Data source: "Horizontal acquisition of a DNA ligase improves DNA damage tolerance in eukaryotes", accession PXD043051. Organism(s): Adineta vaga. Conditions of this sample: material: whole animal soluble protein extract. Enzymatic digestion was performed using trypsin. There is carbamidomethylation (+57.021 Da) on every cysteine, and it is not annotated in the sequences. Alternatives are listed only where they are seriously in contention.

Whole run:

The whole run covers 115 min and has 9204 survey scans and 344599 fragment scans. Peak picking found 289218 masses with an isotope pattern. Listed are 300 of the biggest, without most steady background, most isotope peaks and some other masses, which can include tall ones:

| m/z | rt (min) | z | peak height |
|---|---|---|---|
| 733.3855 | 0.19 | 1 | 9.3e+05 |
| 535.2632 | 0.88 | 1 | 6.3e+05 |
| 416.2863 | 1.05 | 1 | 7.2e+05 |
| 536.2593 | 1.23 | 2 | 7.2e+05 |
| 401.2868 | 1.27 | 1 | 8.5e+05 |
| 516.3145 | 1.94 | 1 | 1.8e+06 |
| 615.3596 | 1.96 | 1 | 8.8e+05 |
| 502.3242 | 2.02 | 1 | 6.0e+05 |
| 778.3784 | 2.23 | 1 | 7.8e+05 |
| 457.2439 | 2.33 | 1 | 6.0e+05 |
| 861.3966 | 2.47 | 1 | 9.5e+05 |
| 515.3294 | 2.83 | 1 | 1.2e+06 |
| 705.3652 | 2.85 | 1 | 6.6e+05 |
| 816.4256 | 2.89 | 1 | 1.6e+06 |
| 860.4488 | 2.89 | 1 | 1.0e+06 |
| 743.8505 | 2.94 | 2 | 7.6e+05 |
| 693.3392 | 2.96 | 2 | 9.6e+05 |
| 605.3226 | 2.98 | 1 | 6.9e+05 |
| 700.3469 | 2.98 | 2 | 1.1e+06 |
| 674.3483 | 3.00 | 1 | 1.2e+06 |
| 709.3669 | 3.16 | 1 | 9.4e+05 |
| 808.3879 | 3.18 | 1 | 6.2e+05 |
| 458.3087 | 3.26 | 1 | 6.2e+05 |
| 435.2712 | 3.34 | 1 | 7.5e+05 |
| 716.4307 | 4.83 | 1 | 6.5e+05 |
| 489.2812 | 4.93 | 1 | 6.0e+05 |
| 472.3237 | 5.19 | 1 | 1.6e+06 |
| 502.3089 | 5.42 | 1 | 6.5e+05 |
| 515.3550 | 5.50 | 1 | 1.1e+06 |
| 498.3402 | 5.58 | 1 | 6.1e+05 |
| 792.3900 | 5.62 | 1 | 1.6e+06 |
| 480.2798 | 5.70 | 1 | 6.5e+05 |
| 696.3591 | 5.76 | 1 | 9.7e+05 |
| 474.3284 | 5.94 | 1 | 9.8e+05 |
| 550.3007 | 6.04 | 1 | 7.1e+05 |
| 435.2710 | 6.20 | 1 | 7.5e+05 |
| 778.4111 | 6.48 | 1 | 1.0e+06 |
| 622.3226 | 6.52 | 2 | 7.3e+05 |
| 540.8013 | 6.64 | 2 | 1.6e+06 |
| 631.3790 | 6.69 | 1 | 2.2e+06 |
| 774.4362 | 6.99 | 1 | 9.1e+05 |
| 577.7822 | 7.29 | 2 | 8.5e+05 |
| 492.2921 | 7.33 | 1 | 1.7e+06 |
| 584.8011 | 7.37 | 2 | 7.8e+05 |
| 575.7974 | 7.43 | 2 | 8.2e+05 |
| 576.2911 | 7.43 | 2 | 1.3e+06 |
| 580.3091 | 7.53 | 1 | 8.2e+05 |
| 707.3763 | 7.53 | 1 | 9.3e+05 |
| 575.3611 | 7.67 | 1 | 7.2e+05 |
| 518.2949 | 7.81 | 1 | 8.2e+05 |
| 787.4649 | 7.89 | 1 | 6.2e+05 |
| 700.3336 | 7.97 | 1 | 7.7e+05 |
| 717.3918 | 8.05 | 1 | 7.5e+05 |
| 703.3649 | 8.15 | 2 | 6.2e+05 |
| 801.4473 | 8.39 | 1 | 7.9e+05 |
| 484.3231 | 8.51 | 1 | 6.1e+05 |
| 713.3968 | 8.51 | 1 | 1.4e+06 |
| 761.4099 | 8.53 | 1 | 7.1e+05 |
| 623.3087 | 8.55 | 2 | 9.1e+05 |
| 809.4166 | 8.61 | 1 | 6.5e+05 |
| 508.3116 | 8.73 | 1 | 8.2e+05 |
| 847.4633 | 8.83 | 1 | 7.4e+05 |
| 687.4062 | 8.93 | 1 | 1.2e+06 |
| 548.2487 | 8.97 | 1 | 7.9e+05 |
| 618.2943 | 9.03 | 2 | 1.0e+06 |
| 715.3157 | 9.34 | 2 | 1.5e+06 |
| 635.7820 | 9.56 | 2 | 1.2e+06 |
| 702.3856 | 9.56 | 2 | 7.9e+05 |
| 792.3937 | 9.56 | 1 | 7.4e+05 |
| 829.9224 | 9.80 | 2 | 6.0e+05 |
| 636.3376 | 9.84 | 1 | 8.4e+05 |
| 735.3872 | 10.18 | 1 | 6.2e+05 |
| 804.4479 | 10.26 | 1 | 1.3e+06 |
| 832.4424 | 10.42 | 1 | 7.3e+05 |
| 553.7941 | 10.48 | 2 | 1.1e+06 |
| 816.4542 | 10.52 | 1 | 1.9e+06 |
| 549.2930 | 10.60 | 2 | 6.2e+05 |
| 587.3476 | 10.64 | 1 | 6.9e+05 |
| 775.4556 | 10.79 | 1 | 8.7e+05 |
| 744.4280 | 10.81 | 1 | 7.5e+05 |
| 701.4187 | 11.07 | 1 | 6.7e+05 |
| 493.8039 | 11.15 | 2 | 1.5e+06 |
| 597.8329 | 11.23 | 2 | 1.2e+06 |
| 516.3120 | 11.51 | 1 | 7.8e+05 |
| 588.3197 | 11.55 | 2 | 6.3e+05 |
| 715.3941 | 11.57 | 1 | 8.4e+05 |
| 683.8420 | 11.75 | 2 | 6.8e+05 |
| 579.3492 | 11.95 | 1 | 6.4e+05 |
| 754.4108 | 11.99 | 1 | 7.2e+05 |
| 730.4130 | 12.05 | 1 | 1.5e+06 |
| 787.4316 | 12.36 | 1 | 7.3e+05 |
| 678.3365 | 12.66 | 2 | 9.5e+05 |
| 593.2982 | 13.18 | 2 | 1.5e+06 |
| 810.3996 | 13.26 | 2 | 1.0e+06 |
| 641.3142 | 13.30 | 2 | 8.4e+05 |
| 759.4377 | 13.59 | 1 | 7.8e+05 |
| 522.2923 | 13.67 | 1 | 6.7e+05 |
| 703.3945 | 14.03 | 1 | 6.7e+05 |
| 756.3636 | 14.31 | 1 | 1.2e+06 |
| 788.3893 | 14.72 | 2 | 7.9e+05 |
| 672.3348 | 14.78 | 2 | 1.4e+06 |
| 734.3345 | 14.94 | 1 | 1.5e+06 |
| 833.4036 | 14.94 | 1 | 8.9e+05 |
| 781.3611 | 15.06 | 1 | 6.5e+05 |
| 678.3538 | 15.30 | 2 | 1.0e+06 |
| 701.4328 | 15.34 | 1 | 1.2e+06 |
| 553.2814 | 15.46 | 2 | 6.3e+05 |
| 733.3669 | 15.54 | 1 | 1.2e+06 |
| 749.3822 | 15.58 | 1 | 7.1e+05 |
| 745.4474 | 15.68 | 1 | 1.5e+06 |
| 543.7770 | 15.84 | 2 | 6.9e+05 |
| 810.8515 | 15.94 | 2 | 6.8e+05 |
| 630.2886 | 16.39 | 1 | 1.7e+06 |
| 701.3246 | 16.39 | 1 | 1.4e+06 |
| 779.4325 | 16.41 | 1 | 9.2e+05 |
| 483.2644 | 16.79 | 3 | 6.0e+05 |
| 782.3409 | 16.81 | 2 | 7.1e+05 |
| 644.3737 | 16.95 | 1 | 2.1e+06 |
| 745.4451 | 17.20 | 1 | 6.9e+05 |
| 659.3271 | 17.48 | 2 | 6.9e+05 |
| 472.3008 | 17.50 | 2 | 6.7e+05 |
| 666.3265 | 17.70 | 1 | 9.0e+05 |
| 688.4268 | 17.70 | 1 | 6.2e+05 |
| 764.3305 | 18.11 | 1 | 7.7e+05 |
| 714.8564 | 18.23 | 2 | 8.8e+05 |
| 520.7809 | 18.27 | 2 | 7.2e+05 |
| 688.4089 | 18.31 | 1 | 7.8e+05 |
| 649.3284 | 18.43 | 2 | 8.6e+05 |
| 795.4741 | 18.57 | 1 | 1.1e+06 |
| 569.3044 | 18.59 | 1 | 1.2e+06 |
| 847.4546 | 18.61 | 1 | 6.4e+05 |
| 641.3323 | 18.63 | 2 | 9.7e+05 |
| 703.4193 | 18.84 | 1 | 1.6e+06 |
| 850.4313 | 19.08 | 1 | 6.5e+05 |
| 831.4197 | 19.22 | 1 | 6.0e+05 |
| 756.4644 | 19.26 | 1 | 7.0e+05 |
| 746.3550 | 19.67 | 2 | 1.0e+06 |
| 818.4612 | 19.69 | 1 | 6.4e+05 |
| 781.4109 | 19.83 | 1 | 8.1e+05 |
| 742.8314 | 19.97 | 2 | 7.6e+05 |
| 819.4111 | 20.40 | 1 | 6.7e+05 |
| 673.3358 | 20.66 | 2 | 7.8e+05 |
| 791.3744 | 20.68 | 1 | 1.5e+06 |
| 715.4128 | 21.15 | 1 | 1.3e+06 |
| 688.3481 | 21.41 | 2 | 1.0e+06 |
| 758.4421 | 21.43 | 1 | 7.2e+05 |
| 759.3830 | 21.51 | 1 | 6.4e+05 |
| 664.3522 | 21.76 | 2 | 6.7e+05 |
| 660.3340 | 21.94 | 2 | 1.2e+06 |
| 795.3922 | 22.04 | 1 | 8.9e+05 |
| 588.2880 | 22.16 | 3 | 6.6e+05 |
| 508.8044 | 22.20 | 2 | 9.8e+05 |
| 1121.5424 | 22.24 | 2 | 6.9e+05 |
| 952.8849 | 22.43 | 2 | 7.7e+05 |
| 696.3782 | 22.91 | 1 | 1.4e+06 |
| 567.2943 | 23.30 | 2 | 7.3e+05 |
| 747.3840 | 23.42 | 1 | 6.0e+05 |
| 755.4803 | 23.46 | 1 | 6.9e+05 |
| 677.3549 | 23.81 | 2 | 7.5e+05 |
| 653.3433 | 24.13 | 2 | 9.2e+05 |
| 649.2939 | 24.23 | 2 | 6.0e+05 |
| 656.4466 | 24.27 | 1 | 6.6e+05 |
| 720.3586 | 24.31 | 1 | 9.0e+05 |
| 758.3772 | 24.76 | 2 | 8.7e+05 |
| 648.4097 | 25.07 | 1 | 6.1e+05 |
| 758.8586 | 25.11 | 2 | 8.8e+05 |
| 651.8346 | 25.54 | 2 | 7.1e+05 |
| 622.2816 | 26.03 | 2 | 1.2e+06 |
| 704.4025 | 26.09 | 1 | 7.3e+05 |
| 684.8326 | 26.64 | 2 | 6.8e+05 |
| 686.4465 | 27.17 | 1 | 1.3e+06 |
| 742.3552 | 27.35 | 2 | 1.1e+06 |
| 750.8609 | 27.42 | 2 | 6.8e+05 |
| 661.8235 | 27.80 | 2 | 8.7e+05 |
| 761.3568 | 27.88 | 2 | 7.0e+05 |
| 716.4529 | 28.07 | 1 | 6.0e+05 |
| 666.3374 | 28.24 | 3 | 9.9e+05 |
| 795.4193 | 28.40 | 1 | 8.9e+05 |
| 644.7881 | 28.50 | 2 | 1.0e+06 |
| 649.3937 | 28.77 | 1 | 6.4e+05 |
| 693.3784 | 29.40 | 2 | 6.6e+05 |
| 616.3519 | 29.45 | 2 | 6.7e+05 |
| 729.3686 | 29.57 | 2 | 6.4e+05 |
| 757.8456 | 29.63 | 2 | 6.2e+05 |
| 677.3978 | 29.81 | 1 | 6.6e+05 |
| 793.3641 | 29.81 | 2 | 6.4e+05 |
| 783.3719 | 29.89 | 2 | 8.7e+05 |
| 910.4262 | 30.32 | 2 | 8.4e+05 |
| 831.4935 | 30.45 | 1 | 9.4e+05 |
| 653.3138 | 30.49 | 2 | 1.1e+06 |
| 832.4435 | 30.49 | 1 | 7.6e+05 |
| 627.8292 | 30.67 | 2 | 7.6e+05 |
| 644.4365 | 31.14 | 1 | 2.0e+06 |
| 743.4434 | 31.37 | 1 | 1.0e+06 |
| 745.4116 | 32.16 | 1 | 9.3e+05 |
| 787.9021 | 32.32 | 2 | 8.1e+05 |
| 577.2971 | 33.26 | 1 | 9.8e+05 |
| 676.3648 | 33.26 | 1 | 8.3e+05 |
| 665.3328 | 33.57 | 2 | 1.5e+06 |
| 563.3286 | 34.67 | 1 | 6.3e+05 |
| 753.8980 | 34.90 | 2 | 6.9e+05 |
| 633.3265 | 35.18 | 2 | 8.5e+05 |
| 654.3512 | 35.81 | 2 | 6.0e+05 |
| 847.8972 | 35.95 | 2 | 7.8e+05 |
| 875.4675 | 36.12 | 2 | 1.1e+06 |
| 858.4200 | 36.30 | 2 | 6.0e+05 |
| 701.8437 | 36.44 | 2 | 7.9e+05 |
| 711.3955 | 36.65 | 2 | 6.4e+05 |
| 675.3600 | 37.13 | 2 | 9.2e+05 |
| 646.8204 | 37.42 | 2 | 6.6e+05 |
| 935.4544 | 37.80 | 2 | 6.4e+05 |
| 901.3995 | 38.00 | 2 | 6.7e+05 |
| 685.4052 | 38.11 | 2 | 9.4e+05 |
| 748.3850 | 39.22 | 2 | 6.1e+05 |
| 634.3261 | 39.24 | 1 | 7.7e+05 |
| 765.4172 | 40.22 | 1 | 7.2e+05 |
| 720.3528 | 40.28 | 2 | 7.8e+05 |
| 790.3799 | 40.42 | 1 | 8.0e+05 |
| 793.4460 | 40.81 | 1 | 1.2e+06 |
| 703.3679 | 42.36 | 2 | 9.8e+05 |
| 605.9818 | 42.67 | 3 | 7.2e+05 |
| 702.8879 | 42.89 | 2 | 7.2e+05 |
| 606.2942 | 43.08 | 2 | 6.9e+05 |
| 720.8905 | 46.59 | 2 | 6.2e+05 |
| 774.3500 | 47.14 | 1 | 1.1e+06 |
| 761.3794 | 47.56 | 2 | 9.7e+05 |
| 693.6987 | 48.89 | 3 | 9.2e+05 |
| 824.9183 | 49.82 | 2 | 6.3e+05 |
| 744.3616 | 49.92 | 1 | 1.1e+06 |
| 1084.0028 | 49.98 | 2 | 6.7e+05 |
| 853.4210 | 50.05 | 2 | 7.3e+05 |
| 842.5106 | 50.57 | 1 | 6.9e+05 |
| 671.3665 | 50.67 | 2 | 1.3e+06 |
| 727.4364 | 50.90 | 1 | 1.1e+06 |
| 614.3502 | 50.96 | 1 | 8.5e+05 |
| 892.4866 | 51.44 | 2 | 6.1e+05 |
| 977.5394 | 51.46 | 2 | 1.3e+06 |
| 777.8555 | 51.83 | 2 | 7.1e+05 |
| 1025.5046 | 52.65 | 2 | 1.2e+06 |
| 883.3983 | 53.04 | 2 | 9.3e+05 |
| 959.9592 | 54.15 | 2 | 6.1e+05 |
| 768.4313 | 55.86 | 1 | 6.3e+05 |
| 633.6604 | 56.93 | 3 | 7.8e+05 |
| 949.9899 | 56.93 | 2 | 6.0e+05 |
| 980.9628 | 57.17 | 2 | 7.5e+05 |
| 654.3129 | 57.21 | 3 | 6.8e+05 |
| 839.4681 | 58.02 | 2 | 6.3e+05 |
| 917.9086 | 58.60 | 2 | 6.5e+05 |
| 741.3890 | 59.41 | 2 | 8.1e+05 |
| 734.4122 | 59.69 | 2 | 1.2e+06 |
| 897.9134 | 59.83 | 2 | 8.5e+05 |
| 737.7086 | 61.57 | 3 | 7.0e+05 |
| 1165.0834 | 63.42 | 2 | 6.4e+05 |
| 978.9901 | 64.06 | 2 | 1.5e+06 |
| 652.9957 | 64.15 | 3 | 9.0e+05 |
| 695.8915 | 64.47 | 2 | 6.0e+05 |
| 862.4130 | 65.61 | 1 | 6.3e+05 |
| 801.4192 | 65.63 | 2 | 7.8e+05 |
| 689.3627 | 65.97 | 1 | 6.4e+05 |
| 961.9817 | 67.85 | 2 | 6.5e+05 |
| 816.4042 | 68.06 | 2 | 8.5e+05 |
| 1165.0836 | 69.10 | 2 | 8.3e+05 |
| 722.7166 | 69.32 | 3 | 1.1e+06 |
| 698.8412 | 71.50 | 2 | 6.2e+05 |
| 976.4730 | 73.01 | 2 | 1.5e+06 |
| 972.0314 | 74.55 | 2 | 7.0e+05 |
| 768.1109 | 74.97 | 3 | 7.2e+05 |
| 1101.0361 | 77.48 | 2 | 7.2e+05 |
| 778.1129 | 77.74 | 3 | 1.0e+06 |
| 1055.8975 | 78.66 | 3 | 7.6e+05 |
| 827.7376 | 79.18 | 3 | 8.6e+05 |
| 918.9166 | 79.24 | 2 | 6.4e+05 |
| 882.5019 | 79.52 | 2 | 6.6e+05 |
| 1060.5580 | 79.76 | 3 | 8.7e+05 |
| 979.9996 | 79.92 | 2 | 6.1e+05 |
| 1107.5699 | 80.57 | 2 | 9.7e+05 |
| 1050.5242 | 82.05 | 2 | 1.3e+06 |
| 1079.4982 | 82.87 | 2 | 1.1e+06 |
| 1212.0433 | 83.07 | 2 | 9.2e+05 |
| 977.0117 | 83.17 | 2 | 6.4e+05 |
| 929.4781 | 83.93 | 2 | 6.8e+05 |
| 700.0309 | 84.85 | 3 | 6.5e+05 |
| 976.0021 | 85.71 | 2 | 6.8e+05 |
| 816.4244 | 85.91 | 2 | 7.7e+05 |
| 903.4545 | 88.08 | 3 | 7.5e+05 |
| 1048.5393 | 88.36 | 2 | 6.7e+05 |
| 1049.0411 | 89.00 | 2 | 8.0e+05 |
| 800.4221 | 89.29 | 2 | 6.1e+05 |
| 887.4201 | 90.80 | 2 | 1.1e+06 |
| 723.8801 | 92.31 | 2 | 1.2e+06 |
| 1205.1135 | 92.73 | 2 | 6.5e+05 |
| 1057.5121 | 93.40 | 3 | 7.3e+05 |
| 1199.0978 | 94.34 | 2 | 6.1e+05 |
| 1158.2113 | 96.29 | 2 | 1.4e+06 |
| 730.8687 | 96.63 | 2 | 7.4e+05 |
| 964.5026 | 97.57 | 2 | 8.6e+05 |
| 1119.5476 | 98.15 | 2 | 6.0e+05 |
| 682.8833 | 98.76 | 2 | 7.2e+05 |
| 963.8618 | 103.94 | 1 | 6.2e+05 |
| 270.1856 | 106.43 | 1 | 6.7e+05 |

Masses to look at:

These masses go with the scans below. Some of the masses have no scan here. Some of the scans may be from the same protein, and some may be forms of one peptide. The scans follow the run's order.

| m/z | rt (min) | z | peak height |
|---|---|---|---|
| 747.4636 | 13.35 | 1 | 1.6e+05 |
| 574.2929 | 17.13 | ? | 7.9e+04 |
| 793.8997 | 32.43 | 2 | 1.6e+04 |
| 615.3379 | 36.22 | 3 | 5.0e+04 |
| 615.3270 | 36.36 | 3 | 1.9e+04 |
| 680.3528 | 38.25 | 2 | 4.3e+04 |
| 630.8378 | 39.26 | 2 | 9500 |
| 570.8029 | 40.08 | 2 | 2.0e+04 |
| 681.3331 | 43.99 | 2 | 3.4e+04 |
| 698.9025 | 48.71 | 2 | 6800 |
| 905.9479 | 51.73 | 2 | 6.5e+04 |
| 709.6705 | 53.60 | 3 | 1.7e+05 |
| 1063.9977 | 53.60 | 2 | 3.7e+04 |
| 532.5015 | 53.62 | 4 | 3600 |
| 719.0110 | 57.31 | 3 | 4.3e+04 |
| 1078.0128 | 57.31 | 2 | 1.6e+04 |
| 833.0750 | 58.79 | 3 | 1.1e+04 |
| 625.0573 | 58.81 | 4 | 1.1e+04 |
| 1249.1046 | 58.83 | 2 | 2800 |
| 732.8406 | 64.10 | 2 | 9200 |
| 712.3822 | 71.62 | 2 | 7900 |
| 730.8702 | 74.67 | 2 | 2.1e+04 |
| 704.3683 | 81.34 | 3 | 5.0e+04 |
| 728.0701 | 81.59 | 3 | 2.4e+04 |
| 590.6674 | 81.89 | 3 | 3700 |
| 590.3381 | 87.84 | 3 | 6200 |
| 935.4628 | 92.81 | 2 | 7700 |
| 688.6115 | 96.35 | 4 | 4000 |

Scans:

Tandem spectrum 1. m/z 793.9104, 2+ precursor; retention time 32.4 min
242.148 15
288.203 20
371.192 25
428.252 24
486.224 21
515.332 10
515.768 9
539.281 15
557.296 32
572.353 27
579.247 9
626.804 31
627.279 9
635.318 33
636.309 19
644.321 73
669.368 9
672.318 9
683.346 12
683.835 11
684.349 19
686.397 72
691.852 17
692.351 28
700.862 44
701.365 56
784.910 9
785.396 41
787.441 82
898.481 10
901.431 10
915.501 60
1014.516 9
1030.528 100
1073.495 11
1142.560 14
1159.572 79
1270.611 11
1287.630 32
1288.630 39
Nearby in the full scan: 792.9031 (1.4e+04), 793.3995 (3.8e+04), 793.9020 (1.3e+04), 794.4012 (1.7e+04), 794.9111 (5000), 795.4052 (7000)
Best match: SVIQEDQTNGQVIR, almost certain, 99%
Protein: alpha-L-fucosidase (EDS130_LOCUS16543, A0A814J7H2, Adineta ricciae)
Annotation: 242.148 internal IQ; 288.203 y2; 371.192 internal IQE; 428.252 b4; 486.224 internal IQED; 515.332 y4; 515.768 y9^2; 539.281 b5-H2O; 557.296 b5; 572.353 y5; 635.318 y11-H2O^2; 644.321 y11^2; 669.368 y6-NH3; 672.318 b6; 686.397 y6; 691.852 y12-H2O^2; 692.351 y12-NH3^2; 700.862 y12^2; 701.365 y12^2+i; 784.910 p-H2O^2; 785.396 p-NH3^2; 787.441 y7; 898.481 y8-NH3; 901.431 b8; 915.501 y8; 1030.528 y9; 1142.560 y10-NH3; 1159.572 y10; 1270.611 y11-NH3; 1287.630 y11; 1288.630 y11+i

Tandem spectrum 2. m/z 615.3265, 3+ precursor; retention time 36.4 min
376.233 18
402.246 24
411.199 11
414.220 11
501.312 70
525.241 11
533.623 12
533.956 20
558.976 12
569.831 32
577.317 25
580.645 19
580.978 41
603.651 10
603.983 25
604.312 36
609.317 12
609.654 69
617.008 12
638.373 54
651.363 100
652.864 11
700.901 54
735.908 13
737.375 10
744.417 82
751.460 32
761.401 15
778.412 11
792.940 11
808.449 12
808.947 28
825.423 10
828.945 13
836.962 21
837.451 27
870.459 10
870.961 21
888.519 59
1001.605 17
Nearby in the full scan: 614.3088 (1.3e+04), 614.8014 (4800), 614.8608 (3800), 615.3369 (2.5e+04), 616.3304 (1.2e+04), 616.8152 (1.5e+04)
Best match: unidentified

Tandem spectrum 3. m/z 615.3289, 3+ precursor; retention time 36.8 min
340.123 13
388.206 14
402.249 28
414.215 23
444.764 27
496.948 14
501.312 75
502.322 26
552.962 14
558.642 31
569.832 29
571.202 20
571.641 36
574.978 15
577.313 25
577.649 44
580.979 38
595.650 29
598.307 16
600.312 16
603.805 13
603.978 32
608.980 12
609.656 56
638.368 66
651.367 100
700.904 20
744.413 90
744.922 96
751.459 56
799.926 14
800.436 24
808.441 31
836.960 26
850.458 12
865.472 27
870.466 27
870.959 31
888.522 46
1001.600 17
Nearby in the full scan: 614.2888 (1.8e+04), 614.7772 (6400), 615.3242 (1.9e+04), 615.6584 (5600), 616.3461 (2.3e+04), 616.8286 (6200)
Best match: no reliable match

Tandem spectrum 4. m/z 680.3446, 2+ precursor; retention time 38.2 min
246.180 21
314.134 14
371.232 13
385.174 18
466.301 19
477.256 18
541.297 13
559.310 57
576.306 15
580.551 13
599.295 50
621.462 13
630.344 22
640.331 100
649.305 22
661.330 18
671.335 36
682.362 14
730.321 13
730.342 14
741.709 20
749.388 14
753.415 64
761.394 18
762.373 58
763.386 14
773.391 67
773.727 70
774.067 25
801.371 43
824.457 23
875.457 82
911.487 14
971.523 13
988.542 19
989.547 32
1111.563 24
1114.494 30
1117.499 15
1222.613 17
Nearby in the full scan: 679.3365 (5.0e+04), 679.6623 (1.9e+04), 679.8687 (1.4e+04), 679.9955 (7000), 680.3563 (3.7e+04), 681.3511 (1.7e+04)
Best match: HGSGFLMAPTDVK, highly likely, 90%
Protein: a variant or close relative of alpha-L-fucosidase (EDS130_LOCUS16543, A0A814J7H2, Adineta ricciae)
Annotation: 246.180 y2; 314.134 internal PTD; 385.174 internal APTD; 541.297 y5-H2O; 559.310 y5; 599.295 b6; 630.344 y6; 671.335 p-H2O^2; 730.342 b7; 761.394 y7; 801.371 b8; 1114.494 b11; 1222.613 y12

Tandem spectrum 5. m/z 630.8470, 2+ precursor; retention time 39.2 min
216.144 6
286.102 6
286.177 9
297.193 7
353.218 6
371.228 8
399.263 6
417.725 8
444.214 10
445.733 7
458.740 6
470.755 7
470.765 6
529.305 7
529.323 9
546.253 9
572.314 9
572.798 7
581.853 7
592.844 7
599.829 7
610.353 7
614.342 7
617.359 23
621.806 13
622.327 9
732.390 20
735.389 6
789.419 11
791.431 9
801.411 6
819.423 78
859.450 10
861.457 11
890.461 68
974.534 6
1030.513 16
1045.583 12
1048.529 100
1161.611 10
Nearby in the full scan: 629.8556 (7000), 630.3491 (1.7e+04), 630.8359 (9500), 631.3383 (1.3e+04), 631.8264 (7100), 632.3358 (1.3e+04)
Best match: VLGTASDTVE(+14.02)VR, more likely than not, 80%; VLGTASDTVEVR(+14.02), less likely, 5%
The site of the modification is ambiguous.
Protein: t-SNARE coiled-coil homology domain-containing protein (XAT740_LOCUS18652, A0A814PHS0, Adineta ricciae)
Annotation, taking the likeliest candidate: 353.218 b4-H2O; 371.228 b4; 445.733 y8^2; 529.305 b6; 572.798 y11-NH3^2; 617.359 y5; 622.327 p-NH3^2; 732.390 y6; 801.411 y7-H2O; 819.423 y7; 890.461 y8; 1030.513 y10-H2O; 1048.529 y10; 1161.611 y11

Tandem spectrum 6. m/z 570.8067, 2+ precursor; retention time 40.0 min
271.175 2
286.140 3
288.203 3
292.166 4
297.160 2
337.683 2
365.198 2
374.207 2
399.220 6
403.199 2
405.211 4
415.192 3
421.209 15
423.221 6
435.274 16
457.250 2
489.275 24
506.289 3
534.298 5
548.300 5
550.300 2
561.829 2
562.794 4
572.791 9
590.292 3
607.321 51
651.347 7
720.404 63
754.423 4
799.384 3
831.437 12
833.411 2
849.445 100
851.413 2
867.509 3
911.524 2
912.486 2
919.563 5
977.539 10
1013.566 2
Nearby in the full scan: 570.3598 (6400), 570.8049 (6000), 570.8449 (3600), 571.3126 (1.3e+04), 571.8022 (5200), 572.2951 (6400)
Best match: YKELGDFIR, almost certain, 99%
Protein: alpha-L-fucosidase (EDS130_LOCUS16543, A0A814J7H2, Adineta ricciae)
Annotation: 271.175 y2-NH3; 286.140 internal LGD; 288.203 y2; 292.166 b2; 403.199 b3-H2O; 421.209 b3; 435.274 y3; 489.275 y8^2; 534.298 b4; 550.300 y4; 590.292 y5-NH3; 607.321 y5; 720.404 y6; 831.437 y7-H2O; 849.445 y7; 977.539 y8

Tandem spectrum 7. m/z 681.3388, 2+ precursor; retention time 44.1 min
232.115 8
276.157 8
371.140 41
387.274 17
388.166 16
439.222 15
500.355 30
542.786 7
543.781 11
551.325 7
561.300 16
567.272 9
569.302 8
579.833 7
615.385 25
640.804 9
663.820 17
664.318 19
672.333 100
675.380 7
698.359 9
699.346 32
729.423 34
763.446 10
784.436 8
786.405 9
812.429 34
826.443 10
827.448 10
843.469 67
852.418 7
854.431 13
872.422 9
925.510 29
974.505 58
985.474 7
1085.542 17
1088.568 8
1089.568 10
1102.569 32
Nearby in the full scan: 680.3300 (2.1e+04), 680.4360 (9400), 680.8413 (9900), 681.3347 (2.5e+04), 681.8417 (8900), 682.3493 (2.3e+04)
Best match: QMQMNNDLLVR, almost certain, 99%
Protein: t-SNARE coiled-coil homology domain-containing protein (XAT740_LOCUS18652, A0A814PHS0, Adineta ricciae)
Annotation: 232.115 a2; 371.140 b3-NH3; 387.274 y3; 388.166 b3; 500.355 y4; 542.786 y9-H2O^2; 615.385 y5; 672.333 p-H2O^2; 729.423 y6; 826.443 y7-NH3; 827.448 y7-NH3+i; 843.469 y7; 974.505 y8; 1085.542 y9-NH3; 1102.569 y9

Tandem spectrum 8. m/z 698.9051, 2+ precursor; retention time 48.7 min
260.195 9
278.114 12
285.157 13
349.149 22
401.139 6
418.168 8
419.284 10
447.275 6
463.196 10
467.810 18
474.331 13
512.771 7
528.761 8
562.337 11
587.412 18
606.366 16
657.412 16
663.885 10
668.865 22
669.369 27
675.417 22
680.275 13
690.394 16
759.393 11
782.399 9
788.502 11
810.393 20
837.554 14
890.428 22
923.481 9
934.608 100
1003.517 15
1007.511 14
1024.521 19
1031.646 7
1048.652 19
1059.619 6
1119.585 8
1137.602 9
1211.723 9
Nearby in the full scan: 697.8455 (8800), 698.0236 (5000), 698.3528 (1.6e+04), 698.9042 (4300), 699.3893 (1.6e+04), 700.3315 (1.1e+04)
Best match: ANYNPHLLTILK, almost certain, 99%
Protein: Orn/DAP/Arg decarboxylase 2 N-terminal domain-containing protein (EDS130_LOCUS38150, A0A815N0S3, Adineta ricciae)
Annotation: 260.195 y2; 278.114 internal NY; 349.149 b3; 419.284 y7^2; 463.196 b4; 467.810 y8^2; 474.331 y4; 512.771 b9^2; 562.337 internal PHLLT; 587.412 y5; 606.366 y10^2; 675.417 internal PHLLTI; 680.275 b6-NH3; 690.394 p-NH3^2; 782.399 a7; 810.393 b7; 837.554 y7; 923.481 b8; 934.608 y8; 1007.511 b9-NH3; 1024.521 b9; 1048.652 y9; 1119.585 b10-H2O; 1137.602 b10; 1211.723 y10

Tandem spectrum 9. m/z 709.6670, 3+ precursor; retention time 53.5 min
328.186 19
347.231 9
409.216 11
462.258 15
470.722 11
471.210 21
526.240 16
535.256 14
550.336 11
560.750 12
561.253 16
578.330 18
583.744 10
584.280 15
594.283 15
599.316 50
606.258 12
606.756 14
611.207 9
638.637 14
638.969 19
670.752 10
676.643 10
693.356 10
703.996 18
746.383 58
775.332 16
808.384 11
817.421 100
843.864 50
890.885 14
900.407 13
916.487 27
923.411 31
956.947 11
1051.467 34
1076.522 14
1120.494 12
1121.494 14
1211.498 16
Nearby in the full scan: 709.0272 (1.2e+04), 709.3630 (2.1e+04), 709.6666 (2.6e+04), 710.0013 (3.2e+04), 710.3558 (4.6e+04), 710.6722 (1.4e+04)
Best match: VDLIHDDDQCVAFHDISK, almost certain, 99%
Protein: HIT domain-containing protein (EDS130_LOCUS29722, A0A815CHH4, Adineta ricciae)
Annotation: 328.186 b3; 347.231 y3; 409.216 y7^2; 462.258 y4; 526.240 b9^2; 550.336 a5; 578.330 b5; 594.283 y10-NH3^2; 599.316 y5; 606.258 b10^2; 606.756 b10^2+i; 676.643 y17^3; 693.356 b6; 703.996 p-NH3^3; 746.383 y6; 775.332 y13^2; 808.384 b7; 817.421 y7; 843.864 y14^2; 890.885 b15^2; 900.407 y15^2; 916.487 y8; 923.411 b8; 956.947 y16^2; 1051.467 b9; 1076.522 y9; 1211.498 b10

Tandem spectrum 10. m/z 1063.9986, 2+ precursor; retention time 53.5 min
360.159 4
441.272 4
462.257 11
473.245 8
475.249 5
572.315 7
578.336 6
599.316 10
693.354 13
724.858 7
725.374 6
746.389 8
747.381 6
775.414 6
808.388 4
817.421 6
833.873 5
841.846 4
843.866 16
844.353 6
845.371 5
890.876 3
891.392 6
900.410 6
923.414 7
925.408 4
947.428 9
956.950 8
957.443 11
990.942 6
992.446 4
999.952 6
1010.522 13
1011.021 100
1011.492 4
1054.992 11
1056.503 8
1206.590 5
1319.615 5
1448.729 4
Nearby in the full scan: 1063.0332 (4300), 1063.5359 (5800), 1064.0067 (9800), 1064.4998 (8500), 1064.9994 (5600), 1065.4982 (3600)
Same neutral mass as scan 9, at another charge and at about the same time. The peaks in common include scan 9's b15^2, y4, y5, y6, y7, y14^2, y15^2 and y16^2.
Best match: VDLIHDDDQCVAFHDISK, almost certain, 99%
Protein: HIT domain-containing protein (EDS130_LOCUS29722, A0A815CHH4, Adineta ricciae)
Annotation: 441.272 b4; 462.257 y4; 578.336 b5; 599.316 y5; 693.354 b6; 746.389 y6; 808.388 b7; 817.421 y7; 843.866 y14^2; 890.876 b15^2; 891.392 y15-H2O^2; 900.410 y15^2; 923.414 b8; 947.428 b16^2; 956.950 y16^2; 957.443 y16^2+i; 990.942 b17^2; 1054.992 p-H2O^2; 1319.615 y11

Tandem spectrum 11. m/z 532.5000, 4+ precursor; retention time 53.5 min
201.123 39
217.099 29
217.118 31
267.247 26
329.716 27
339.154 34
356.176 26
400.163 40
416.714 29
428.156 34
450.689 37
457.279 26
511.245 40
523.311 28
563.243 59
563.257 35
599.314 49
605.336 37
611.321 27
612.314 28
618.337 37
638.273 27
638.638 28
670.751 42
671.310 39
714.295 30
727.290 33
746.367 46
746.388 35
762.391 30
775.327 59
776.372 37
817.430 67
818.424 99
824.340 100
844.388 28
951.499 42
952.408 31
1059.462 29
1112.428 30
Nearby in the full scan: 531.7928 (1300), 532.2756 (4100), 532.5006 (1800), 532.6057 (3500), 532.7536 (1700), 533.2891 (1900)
Same neutral mass as scan 9, in a different charge state and at about the same time. Recurring here: that scan's y5, y6, y7 and y13^2.
Best match: VDLIHDDDQCVAFHDISK, about even, 60%
Protein: HIT domain-containing protein (EDS130_LOCUS29722, A0A815CHH4, Adineta ricciae), if the peptide is right
Annotation: 217.118 y2-NH3; 599.314 y5; 746.388 y6; 775.327 y13^2; 817.430 y7

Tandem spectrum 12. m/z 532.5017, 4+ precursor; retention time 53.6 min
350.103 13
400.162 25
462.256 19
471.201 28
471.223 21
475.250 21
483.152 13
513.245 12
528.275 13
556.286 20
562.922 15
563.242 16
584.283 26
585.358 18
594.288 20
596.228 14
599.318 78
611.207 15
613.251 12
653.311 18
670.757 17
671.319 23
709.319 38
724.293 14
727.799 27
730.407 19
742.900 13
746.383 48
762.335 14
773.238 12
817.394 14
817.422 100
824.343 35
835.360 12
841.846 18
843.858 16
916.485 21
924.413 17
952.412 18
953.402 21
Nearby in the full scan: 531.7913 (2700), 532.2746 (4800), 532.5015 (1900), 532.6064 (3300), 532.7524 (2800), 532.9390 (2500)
Same neutral mass as scan 9, in a different charge state and at about the same time. Recurring here: that scan's y4, y5, y6, y7, y8 and y14^2.
Best match: VDLIHDDDQCVAFHDISK, highly likely, 90%
Protein: HIT domain-containing protein (EDS130_LOCUS29722, A0A815CHH4, Adineta ricciae)
Annotation: 400.162 internal FHD; 462.256 y4; 471.201 internal AFHD; 513.245 internal FHDI; 594.288 y10-NH3^2; 599.318 y5; 709.319 y12-NH3^2; 746.383 y6; 817.422 y7; 835.360 y14-NH3^2; 843.858 y14^2; 916.485 y8

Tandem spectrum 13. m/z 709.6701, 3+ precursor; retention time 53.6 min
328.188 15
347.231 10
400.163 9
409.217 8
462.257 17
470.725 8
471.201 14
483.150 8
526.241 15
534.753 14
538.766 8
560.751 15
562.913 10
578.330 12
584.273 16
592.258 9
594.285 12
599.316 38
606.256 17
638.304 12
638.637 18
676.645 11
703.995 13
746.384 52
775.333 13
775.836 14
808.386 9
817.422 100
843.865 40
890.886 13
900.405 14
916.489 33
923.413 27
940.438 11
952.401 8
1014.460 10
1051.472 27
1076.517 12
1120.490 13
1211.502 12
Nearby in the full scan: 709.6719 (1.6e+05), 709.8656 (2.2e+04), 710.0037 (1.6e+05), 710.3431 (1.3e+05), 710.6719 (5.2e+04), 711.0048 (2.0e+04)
Same neutral mass as scan 10, at another charge and at about the same time. Shared peaks include scan 10's b8, b15^2, y4, y5, y6, y7, y14^2 and y15^2.
Best match: VDLIHDDDQCVAFHDISK, almost certain, 99%
Protein: HIT domain-containing protein (EDS130_LOCUS29722, A0A815CHH4, Adineta ricciae)
Annotation: 328.188 b3; 347.231 y3; 400.163 internal FHD; 409.217 y7^2; 462.257 y4; 471.201 internal AFHD; 483.150 internal HDDD; 526.241 b9^2; 538.766 y9^2; 578.330 b5; 594.285 y10-NH3^2; 599.316 y5; 606.256 b10^2; 638.304 y16^3; 638.637 y16^3+i; 676.645 y17^3; 703.995 p-NH3^3; 746.384 y6; 775.333 y13^2; 775.836 y13^2+i; 808.386 b7; 817.422 y7; 843.865 y14^2; 890.886 b15^2; 900.405 y15^2; 916.489 y8; 923.413 b8; 1014.460 y17^2; 1051.472 b9; 1076.517 y9; 1211.502 b10

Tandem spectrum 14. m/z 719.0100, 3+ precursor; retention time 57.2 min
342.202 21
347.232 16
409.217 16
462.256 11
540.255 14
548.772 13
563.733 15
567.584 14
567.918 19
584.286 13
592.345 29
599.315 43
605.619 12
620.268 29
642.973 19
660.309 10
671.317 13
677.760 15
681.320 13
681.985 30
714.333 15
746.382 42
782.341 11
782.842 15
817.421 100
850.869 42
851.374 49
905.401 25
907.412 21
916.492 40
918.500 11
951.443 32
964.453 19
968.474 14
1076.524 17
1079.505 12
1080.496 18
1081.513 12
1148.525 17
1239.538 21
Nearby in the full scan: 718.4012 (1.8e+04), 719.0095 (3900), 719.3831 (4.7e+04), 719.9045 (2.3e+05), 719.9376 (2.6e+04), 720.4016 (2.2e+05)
Best match: no reliable match

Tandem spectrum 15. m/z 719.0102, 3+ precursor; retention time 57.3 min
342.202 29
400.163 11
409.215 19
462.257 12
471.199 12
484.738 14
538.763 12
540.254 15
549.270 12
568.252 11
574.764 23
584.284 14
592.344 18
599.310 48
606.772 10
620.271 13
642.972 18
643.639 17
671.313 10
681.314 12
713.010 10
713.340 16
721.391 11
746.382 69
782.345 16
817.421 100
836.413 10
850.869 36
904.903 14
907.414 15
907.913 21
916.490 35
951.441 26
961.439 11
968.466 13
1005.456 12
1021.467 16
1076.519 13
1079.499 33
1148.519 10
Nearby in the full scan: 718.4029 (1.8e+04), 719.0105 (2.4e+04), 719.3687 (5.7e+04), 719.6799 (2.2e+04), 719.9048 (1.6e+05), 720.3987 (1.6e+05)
Best match: no reliable match

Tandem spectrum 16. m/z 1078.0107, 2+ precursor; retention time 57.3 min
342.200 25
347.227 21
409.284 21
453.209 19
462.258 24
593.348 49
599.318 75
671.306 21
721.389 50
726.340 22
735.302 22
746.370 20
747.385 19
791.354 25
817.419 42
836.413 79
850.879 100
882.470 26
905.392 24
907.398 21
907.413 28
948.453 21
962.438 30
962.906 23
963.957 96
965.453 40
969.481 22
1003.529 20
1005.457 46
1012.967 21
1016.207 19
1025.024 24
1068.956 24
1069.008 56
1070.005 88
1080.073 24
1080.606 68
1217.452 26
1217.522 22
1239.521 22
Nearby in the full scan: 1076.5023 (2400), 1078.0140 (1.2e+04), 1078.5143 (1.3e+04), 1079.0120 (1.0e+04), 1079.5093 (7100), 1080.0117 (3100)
Best match: unassigned

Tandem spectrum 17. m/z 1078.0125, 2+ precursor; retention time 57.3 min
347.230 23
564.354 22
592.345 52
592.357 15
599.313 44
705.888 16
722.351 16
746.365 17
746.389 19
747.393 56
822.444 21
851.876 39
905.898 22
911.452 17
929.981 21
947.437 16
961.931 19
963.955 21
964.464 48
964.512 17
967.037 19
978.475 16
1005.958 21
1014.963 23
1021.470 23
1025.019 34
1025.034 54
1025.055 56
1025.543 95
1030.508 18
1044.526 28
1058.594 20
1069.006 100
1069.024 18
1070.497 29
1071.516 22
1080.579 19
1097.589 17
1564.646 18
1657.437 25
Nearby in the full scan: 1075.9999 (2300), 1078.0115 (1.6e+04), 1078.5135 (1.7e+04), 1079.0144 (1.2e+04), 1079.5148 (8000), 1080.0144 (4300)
Best match: unidentified

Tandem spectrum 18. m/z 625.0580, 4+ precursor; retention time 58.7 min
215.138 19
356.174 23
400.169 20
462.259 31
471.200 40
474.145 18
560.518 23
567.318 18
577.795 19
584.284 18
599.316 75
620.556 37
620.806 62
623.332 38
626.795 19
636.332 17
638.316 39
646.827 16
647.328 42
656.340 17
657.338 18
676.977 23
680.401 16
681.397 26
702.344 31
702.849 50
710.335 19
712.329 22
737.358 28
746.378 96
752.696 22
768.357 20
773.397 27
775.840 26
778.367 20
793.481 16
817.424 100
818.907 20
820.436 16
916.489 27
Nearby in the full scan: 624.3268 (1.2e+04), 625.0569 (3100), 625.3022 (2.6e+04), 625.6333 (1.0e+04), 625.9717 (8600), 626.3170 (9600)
Compared with scan 13, this peptide measures about 370.21 Da heavier. The peaks in common include that scan's y4, y5, y6, y7 and y8.
Best match: EIKVDLIHDDDQCVAFHDISK, highly likely, 90%
Protein: HIT domain-containing protein (EDS130_LOCUS29722, A0A815CHH4, Adineta ricciae)
Annotation: 215.138 a2; 356.174 internal AFH; 462.259 y4; 471.200 internal AFHD; 474.145 internal DDDQ; 567.318 b5-H2O; 599.316 y5; 620.556 p-H2O^4; 620.806 p-NH3^4; 638.316 b11-H2O^2; 647.328 b11^2; 680.401 b6-H2O; 702.344 b12-H2O^2; 702.849 b12-NH3^2; 746.378 y6; 793.481 b7-H2O; 817.424 y7; 916.489 y8

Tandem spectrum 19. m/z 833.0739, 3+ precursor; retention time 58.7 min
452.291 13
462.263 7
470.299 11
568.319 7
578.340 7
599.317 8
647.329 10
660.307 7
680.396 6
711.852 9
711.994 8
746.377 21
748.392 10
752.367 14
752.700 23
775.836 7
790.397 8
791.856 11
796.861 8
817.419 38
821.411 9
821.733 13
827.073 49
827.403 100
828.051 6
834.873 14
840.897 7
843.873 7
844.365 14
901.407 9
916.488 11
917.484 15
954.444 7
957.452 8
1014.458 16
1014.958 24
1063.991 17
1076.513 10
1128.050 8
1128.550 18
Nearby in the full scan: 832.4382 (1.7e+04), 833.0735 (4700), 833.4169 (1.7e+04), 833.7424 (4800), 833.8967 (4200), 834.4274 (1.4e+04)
The same neutral mass as scan 18, in a different charge state and at about the same time. The peaks in common include scan 18's b11^2, y4, y5, y6, y7 and y8.
Best match: EIKVDLIHDDDQCVAFHDISK, almost certain, 99%
Protein: HIT domain-containing protein (EDS130_LOCUS29722, A0A815CHH4, Adineta ricciae)
Annotation: 452.291 b4-H2O; 462.263 y4; 470.299 b4; 599.317 y5; 647.329 b11^2; 660.307 y11^2; 680.396 b6-H2O; 746.377 y6; 752.367 y19^3; 752.700 y19^3+i; 817.419 y7; 827.073 p-H2O^3; 827.403 p-NH3^3; 834.873 y14-H2O^2; 840.897 b14^2; 843.873 y14^2; 916.488 y8; 1014.458 y17^2; 1014.958 y17^2+i; 1063.991 y18^2; 1076.513 y9; 1128.050 y19^2; 1128.550 y19^2+i

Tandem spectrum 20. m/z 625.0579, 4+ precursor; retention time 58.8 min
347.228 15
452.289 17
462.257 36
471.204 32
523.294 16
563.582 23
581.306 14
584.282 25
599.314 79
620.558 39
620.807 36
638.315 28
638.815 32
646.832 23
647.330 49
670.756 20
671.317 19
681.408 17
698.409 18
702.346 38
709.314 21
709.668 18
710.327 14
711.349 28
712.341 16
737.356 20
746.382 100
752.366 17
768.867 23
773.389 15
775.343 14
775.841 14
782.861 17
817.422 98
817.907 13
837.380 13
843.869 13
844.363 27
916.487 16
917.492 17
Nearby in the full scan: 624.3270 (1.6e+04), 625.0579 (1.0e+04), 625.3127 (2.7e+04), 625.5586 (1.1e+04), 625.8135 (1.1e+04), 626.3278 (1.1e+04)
Same precursor as scan 18 and at about the same time. Recurring here: scan 18's b11^2, y4, y5, y6, y7 and y8.
Best match: EIKVDLIHDDDQCVAFHDISK, almost certain, 99%
Protein: HIT domain-containing protein (EDS130_LOCUS29722, A0A815CHH4, Adineta ricciae)
Annotation: 347.228 y3; 452.289 b4-H2O; 462.257 y4; 523.294 b9-H2O^2; 581.306 y5-H2O; 599.314 y5; 620.558 p-H2O^4; 620.807 p-NH3^4; 638.315 b11-H2O^2; 638.815 b11-NH3^2; 647.330 b11^2; 698.409 b6; 702.346 b12-H2O^2; 709.314 y12-NH3^2; 709.668 y18^3; 711.349 b12^2; 746.382 y6; 752.366 y19^3; 775.343 y13^2; 775.841 y13^2+i; 782.861 b13-NH3^2; 817.422 y7; 843.869 y14^2; 916.487 y8; 917.492 y8+i

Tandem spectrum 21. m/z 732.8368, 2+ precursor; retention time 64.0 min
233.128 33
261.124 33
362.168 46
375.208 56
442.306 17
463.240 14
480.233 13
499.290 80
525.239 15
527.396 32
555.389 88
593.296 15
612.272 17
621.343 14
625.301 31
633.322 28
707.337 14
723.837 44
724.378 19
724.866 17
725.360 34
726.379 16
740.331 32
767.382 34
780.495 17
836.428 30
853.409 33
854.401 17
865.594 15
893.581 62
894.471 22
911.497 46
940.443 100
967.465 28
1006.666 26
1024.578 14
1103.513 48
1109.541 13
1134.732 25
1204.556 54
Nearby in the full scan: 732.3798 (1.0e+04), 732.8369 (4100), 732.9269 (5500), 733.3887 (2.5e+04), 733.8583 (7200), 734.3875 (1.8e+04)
Best match: PYTYSIDYSPMK, almost certain, 99%
Protein: alpha-L-fucosidase (EDS130_LOCUS16543, A0A814J7H2, Adineta ricciae)
Annotation: 233.128 a2; 261.124 b2; 362.168 b3; 375.208 y3; 525.239 b4; 612.272 b5; 625.301 y5; 707.337 b6-H2O; 723.837 p-H2O^2; 725.360 b6; 740.331 y6; 853.409 y7; 940.443 y8; 1103.513 y9; 1204.556 y10

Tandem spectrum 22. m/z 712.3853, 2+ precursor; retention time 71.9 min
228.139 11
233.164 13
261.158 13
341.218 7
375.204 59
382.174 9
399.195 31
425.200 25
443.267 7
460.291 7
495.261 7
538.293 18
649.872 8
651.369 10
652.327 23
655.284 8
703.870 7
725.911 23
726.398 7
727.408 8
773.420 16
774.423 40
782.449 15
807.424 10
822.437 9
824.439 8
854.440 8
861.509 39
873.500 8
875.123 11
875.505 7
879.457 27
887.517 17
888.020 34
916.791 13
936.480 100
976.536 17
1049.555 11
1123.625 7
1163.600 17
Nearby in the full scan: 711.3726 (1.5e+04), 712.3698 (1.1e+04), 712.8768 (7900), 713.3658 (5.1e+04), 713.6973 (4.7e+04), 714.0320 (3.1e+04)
Best match: FLNIGGGLNIDYK, almost certain, 99%
Protein: Orn/DAP/Arg decarboxylase 2 N-terminal domain-containing protein (EDS130_LOCUS38150, A0A815N0S3, Adineta ricciae)
Annotation: 233.164 a2; 261.158 b2; 341.218 internal LNI; 375.204 b3; 425.200 y3; 538.293 y4; 652.327 y5; 703.870 p-NH3^2; 822.437 y7; 879.457 y8; 936.480 y9; 1049.555 y10; 1163.600 y11

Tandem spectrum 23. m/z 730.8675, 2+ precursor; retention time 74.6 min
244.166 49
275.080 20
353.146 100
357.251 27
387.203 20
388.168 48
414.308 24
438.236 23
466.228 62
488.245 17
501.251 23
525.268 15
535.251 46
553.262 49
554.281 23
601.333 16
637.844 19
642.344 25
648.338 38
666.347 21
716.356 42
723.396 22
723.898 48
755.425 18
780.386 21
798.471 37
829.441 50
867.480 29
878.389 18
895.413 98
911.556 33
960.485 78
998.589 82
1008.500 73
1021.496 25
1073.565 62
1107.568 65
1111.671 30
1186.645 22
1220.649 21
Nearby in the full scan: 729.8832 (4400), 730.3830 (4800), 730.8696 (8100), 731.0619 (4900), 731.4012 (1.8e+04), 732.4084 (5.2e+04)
Best match: NCILMLDLTPDR, more likely than not, 70%; NCLLMLDLTPDR, less likely, 30%
Leucine and isoleucine cannot be told apart here.
Protein: alpha-L-fucosidase (EDS130_LOCUS16543, A0A814J7H2, Adineta ricciae)
Annotation, taking the likeliest candidate: 275.080 b2; 387.203 y3; 388.168 b3; 488.245 y4; 501.251 b4; 601.333 y5; 716.356 y6; 829.441 y7; 960.485 y8; 1073.565 y9; 1186.645 y10

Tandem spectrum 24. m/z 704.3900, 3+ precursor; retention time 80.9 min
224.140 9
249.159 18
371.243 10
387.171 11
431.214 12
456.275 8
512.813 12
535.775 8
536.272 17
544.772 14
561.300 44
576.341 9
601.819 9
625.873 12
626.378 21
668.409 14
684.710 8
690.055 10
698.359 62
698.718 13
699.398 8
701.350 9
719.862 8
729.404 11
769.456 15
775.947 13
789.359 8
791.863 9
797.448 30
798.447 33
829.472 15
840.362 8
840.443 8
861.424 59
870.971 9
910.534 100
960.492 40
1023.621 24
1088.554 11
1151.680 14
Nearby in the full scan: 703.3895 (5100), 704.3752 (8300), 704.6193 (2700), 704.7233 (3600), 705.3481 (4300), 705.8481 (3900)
Best match: TLRPLSELIQVYHETVGR, almost certain, 99%
Protein: alpha-L-fucosidase (EDS130_LOCUS16543, A0A814J7H2, Adineta ricciae)
Annotation: 371.243 b3; 431.214 y7^2; 535.775 y9-H2O^2; 536.272 y9-NH3^2; 544.772 y9^2; 561.300 y5; 576.341 b10^2; 625.873 b11^2; 668.409 b6; 698.359 y6; 698.718 p-NH3^3; 769.456 a7; 775.947 b13^2; 797.448 b7; 861.424 y7; 870.971 y15^2; 910.534 b8; 960.492 y8; 1023.621 b9; 1088.554 y9; 1151.680 b10

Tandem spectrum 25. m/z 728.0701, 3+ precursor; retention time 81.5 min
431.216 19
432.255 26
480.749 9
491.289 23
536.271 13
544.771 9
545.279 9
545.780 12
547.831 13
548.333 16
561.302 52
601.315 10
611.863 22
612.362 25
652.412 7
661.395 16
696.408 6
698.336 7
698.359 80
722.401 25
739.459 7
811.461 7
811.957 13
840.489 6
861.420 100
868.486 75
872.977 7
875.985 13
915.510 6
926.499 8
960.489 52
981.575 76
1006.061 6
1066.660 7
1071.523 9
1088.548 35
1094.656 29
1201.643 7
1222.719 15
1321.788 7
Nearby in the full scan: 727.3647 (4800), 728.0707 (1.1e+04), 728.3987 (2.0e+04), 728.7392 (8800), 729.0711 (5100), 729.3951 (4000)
Compared with scan 24, the neutral mass is about 71.04 Da heavier. Recurring here: scan 24's y5, y6, y7, y7^2, y8, y9 and y9^2. Shifted by that mass: scan 24's b6 to 739.459 (b7 here), b7 to 868.486 (b8 here), b8 to 981.575 (b9 here), b9 to 1094.656 (b10 here), b10 to 1222.719 (b11 here).
Best match: ATLRPLSELIQVYHETVGR, almost certain, 99%
Protein: alpha-L-fucosidase (EDS130_LOCUS16543, A0A814J7H2, Adineta ricciae)
Annotation: 431.216 y7^2; 432.255 y4; 480.749 y8^2; 491.289 b9^2; 536.271 y9-NH3^2; 544.771 y9^2; 547.831 b10^2; 548.333 b10^2+i; 561.302 y5; 601.315 y10^2; 611.863 b11^2; 612.362 b11^2+i; 652.412 b6; 661.395 b12^2; 698.359 y6; 722.401 p-NH3^3; 739.459 b7; 811.461 b14^2; 840.489 a8; 861.420 y7; 868.486 b8; 875.985 b15^2; 926.499 b16^2; 960.489 y8; 981.575 b9; 1066.660 a10; 1071.523 y9-NH3; 1088.548 y9; 1094.656 b10; 1201.643 y10; 1222.719 b11; 1321.788 b12

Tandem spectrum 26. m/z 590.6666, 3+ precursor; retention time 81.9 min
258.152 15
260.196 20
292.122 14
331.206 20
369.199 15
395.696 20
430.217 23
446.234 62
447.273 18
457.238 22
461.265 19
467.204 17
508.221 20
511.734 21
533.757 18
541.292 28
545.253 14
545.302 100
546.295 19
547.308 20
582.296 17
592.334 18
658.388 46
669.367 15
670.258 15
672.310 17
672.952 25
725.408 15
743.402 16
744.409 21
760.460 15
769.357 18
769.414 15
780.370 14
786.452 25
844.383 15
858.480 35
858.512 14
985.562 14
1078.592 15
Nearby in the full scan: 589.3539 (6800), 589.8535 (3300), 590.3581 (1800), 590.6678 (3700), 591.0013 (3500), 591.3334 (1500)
Best match: KIDIWSIGAQLVN(+0.98)GVR, highly likely, 90%
Protein: alpha-L-fucosidase (EDS130_LOCUS16543, A0A814J7H2, Adineta ricciae)
Annotation: 331.206 y3; 446.234 y4; 545.302 y5; 658.388 y6; 725.408 b6-H2O; 743.402 b6; 769.414 y7-NH3; 786.452 y7

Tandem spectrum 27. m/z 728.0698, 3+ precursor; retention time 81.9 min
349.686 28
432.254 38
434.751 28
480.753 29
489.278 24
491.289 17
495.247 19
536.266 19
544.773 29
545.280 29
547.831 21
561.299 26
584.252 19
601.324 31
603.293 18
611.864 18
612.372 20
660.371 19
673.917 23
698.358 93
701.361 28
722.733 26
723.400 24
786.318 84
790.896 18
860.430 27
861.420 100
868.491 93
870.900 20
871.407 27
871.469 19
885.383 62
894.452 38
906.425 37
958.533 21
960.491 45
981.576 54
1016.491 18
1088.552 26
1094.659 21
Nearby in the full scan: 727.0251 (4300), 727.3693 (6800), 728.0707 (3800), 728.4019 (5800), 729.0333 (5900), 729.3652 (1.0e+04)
Same precursor as scan 25 and at about the same time. Shared peaks include scan 25's y5, y6, y7, y8, y8^2, y9, y9^2 and y10^2.
Best match: ATLRPLSELIQVYHETVGR, highly likely, 90%
Protein: alpha-L-fucosidase (EDS130_LOCUS16543, A0A814J7H2, Adineta ricciae)
Annotation: 349.686 y6^2; 432.254 y4; 434.751 b8^2; 480.753 y8^2; 491.289 b9^2; 536.266 y9-NH3^2; 544.773 y9^2; 547.831 b10^2; 561.299 y5; 601.324 y10^2; 611.864 b11^2; 612.372 b11^2+i; 698.358 y6; 861.420 y7; 868.491 b8; 960.491 y8; 981.576 b9; 1088.552 y9; 1094.659 b10

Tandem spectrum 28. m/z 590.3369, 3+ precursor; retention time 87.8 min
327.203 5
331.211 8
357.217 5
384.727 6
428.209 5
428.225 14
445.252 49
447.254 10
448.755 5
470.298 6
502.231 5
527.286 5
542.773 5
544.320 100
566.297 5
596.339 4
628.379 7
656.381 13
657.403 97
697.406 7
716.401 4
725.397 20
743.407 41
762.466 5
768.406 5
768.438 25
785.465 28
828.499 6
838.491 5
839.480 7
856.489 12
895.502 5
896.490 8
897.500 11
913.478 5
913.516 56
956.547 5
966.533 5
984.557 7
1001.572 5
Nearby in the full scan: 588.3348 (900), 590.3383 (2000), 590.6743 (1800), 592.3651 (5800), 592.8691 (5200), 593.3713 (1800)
Compared with scan 26, the neutral mass is about 0.99 Da lighter. The peaks in common include that scan's b6 and y3. Moved by the same mass: scan 26's y4 to 445.252, y5 to 544.320, y6 to 657.403, y7 to 785.465.
Best match: KIDIWSIGAQLVNGVR, highly likely, 90%
Protein: alpha-L-fucosidase (EDS130_LOCUS16543, A0A814J7H2, Adineta ricciae)
Annotation: 327.203 internal LVN; 331.211 y3; 357.217 b3; 384.727 y7-NH3^2; 428.225 y4-NH3; 445.252 y4; 448.755 b8-NH3^2; 470.298 b4; 502.231 internal DIWS; 527.286 y5-NH3; 544.320 y5; 628.379 a5; 656.381 b5; 657.403 y6; 725.397 b6-H2O; 743.407 b6; 768.438 y7-NH3; 785.465 y7; 828.499 a7; 838.491 b7-H2O; 839.480 b7-NH3; 856.489 b7; 895.502 b8-H2O; 896.490 b8-NH3; 913.516 b8; 966.533 b9-H2O; 984.557 b9

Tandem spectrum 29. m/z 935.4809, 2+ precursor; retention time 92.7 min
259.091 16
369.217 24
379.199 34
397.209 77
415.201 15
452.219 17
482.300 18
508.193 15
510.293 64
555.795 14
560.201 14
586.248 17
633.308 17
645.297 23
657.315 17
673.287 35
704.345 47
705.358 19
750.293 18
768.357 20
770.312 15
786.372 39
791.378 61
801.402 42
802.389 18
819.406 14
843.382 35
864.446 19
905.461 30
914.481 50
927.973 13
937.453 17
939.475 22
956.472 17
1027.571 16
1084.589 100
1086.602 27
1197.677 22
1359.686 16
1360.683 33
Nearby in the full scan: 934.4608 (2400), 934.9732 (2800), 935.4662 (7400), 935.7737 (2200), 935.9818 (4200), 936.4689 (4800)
Best match: EEIDWIGLLPDEALEK, highly likely, 90%
Protein: 39S ribosomal protein L28, mitochondrial (BJG266_LOCUS11659, A0A814B2E4, Adineta steineri)
Annotation: 259.091 b2; 415.201 internal IDW; 673.287 b5; 704.345 y6; 768.357 b6-H2O; 786.372 b6; 801.402 y7; 843.382 b7; 914.481 y8; 956.472 b8; 1027.571 y9; 1084.589 y10; 1197.677 y11

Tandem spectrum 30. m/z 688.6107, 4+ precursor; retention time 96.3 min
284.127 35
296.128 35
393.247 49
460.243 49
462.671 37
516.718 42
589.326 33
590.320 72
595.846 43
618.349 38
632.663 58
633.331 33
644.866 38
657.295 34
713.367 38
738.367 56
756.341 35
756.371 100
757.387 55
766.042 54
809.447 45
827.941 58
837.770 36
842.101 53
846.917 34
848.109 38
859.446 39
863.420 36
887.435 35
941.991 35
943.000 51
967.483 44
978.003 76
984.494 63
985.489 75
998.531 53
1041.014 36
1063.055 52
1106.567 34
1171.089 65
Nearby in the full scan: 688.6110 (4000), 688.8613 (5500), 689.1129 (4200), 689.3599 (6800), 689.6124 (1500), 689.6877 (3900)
Best match: PLSIESEIDLLYHLSTMSEHVLPK, highly likely, 90%
Protein: Uncharacterized protein (EDS130_LOCUS19380, A0A815XFT5, Adineta ricciae)
Annotation: 393.247 b4-H2O; 460.243 y12^3; 738.367 b7-H2O; 756.371 b7; 766.042 b20^3; 809.447 y7; 827.941 y14^2; 941.991 y16^2; 984.494 b9; 998.531 y17^2; 1063.055 y18^2; 1106.567 y19^2; 1171.089 y20^2

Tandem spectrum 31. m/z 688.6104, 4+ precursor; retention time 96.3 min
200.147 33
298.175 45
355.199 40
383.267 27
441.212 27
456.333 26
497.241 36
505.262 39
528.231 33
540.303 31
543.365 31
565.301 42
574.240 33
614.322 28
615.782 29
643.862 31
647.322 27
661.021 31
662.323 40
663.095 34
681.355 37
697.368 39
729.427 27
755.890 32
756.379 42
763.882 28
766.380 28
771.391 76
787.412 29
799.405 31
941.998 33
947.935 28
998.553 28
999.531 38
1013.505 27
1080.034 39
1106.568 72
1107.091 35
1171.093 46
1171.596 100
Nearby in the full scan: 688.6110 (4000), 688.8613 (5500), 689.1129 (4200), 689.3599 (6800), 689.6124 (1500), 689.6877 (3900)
The same precursor as scan 30 and at about the same time. Recurring here: that scan's b7, y16^2, y19^2 and y20^2.
Best match: PLSIESEIDLLYHLSTMSEHVLPK, highly likely, 90%
Protein: Uncharacterized protein (EDS130_LOCUS19380, A0A815XFT5, Adineta ricciae)
Annotation: 298.175 b3; 540.303 b5; 614.322 y21^4; 681.355 y12-NH3^2; 755.890 b13^2; 756.379 b7; 771.391 y13^2; 941.998 y16^2; 1080.034 b19^2; 1106.568 y19^2; 1171.093 y20^2; 1171.596 y20^2+i

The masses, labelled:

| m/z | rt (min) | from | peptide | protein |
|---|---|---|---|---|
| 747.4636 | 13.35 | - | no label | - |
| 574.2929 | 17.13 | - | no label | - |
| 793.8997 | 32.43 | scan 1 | SVIQEDQTNGQVIR | alpha-L-fucosidase (A0A814J7H2) |
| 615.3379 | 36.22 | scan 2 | no label | - |
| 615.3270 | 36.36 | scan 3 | no label | - |
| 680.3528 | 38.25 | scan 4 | HGSGFLMAPTDVK | a variant or close relative of alpha-L-fucosidase (A0A814J7H2) |
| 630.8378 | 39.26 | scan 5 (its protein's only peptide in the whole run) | VLGTASDTVE(+14.02)VR (site uncertain) | t-SNARE coiled-coil homology domain-containing protein (A0A814PHS0) (rests on one peptide) |
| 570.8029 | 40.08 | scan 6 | YKELGDFIR | alpha-L-fucosidase (A0A814J7H2) |
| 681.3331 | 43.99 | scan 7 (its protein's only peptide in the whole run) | QMQMNNDLLVR | t-SNARE coiled-coil homology domain-containing protein (A0A814PHS0) (rests on one peptide) |
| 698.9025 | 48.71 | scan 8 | ANYNPHLLTILK | Orn/DAP/Arg decarboxylase 2 N-terminal domain-containing protein (A0A815N0S3) |
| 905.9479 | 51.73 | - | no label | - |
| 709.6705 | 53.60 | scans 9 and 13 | VDLIHDDDQCVAFHDISK | HIT domain-containing protein (A0A815CHH4) |
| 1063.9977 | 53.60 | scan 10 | VDLIHDDDQCVAFHDISK | HIT domain-containing protein (A0A815CHH4) |
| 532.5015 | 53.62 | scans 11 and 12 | VDLIHDDDQCVAFHDISK | HIT domain-containing protein (A0A815CHH4) |
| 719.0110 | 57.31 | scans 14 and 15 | no label | - |
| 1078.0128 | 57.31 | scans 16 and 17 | no label | - |
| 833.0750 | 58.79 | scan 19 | EIKVDLIHDDDQCVAFHDISK | HIT domain-containing protein (A0A815CHH4) |
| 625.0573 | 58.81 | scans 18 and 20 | EIKVDLIHDDDQCVAFHDISK | HIT domain-containing protein (A0A815CHH4) |
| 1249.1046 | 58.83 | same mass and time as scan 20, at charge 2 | EIKVDLIHDDDQCVAFHDISK | HIT domain-containing protein (A0A815CHH4) |
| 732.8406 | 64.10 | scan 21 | PYTYSIDYSPMK | alpha-L-fucosidase (A0A814J7H2) |
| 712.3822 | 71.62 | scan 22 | FLNIGGGLNIDYK | Orn/DAP/Arg decarboxylase 2 N-terminal domain-containing protein (A0A815N0S3) |
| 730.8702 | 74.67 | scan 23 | NCILMLDLTPDR (I or L uncertain) | alpha-L-fucosidase (A0A814J7H2) |
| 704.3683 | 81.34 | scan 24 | TLRPLSELIQVYHETVGR | alpha-L-fucosidase (A0A814J7H2) |
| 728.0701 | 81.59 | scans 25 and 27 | ATLRPLSELIQVYHETVGR | alpha-L-fucosidase (A0A814J7H2) |
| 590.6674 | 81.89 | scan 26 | KIDIWSIGAQLVN(+0.98)GVR | alpha-L-fucosidase (A0A814J7H2) |
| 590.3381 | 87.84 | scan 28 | KIDIWSIGAQLVNGVR | alpha-L-fucosidase (A0A814J7H2) |
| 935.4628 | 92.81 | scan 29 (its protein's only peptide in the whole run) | EEIDWIGLLPDEALEK | 39S ribosomal protein L28, mitochondrial (A0A814B2E4) (rests on one peptide) |
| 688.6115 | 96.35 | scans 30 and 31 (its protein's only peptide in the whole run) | PLSIESEIDLLYHLSTMSEHVLPK | Uncharacterized protein (A0A815XFT5) (rests on one peptide) |

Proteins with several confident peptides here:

- Scans 1, 4, 6, 21, 23, 24, 25, 26, 27 and 28: 8 peptides of alpha-L-fucosidase (EDS130_LOCUS16543, A0A814J7H2, Adineta ricciae) or of its close relatives.
- Scans 5 and 7: 2 peptides of t-SNARE coiled-coil homology domain-containing protein (XAT740_LOCUS18652, A0A814PHS0, Adineta ricciae). These scans cover residues 38-49 and 150-160 of its 1470 residues.
- Scans 8 and 22: 2 peptides of Orn/DAP/Arg decarboxylase 2 N-terminal domain-containing protein (EDS130_LOCUS38150, A0A815N0S3, Adineta ricciae). These scans cover residues 73-84 and 245-257 of its 443 residues.
- Scans 9, 10, 12, 13, 18, 19 and 20: 2 peptides of HIT domain-containing protein (EDS130_LOCUS29722, A0A815CHH4, Adineta ricciae). These scans cover residues 30-50 of its 131 residues. Scan 11 may belong here too.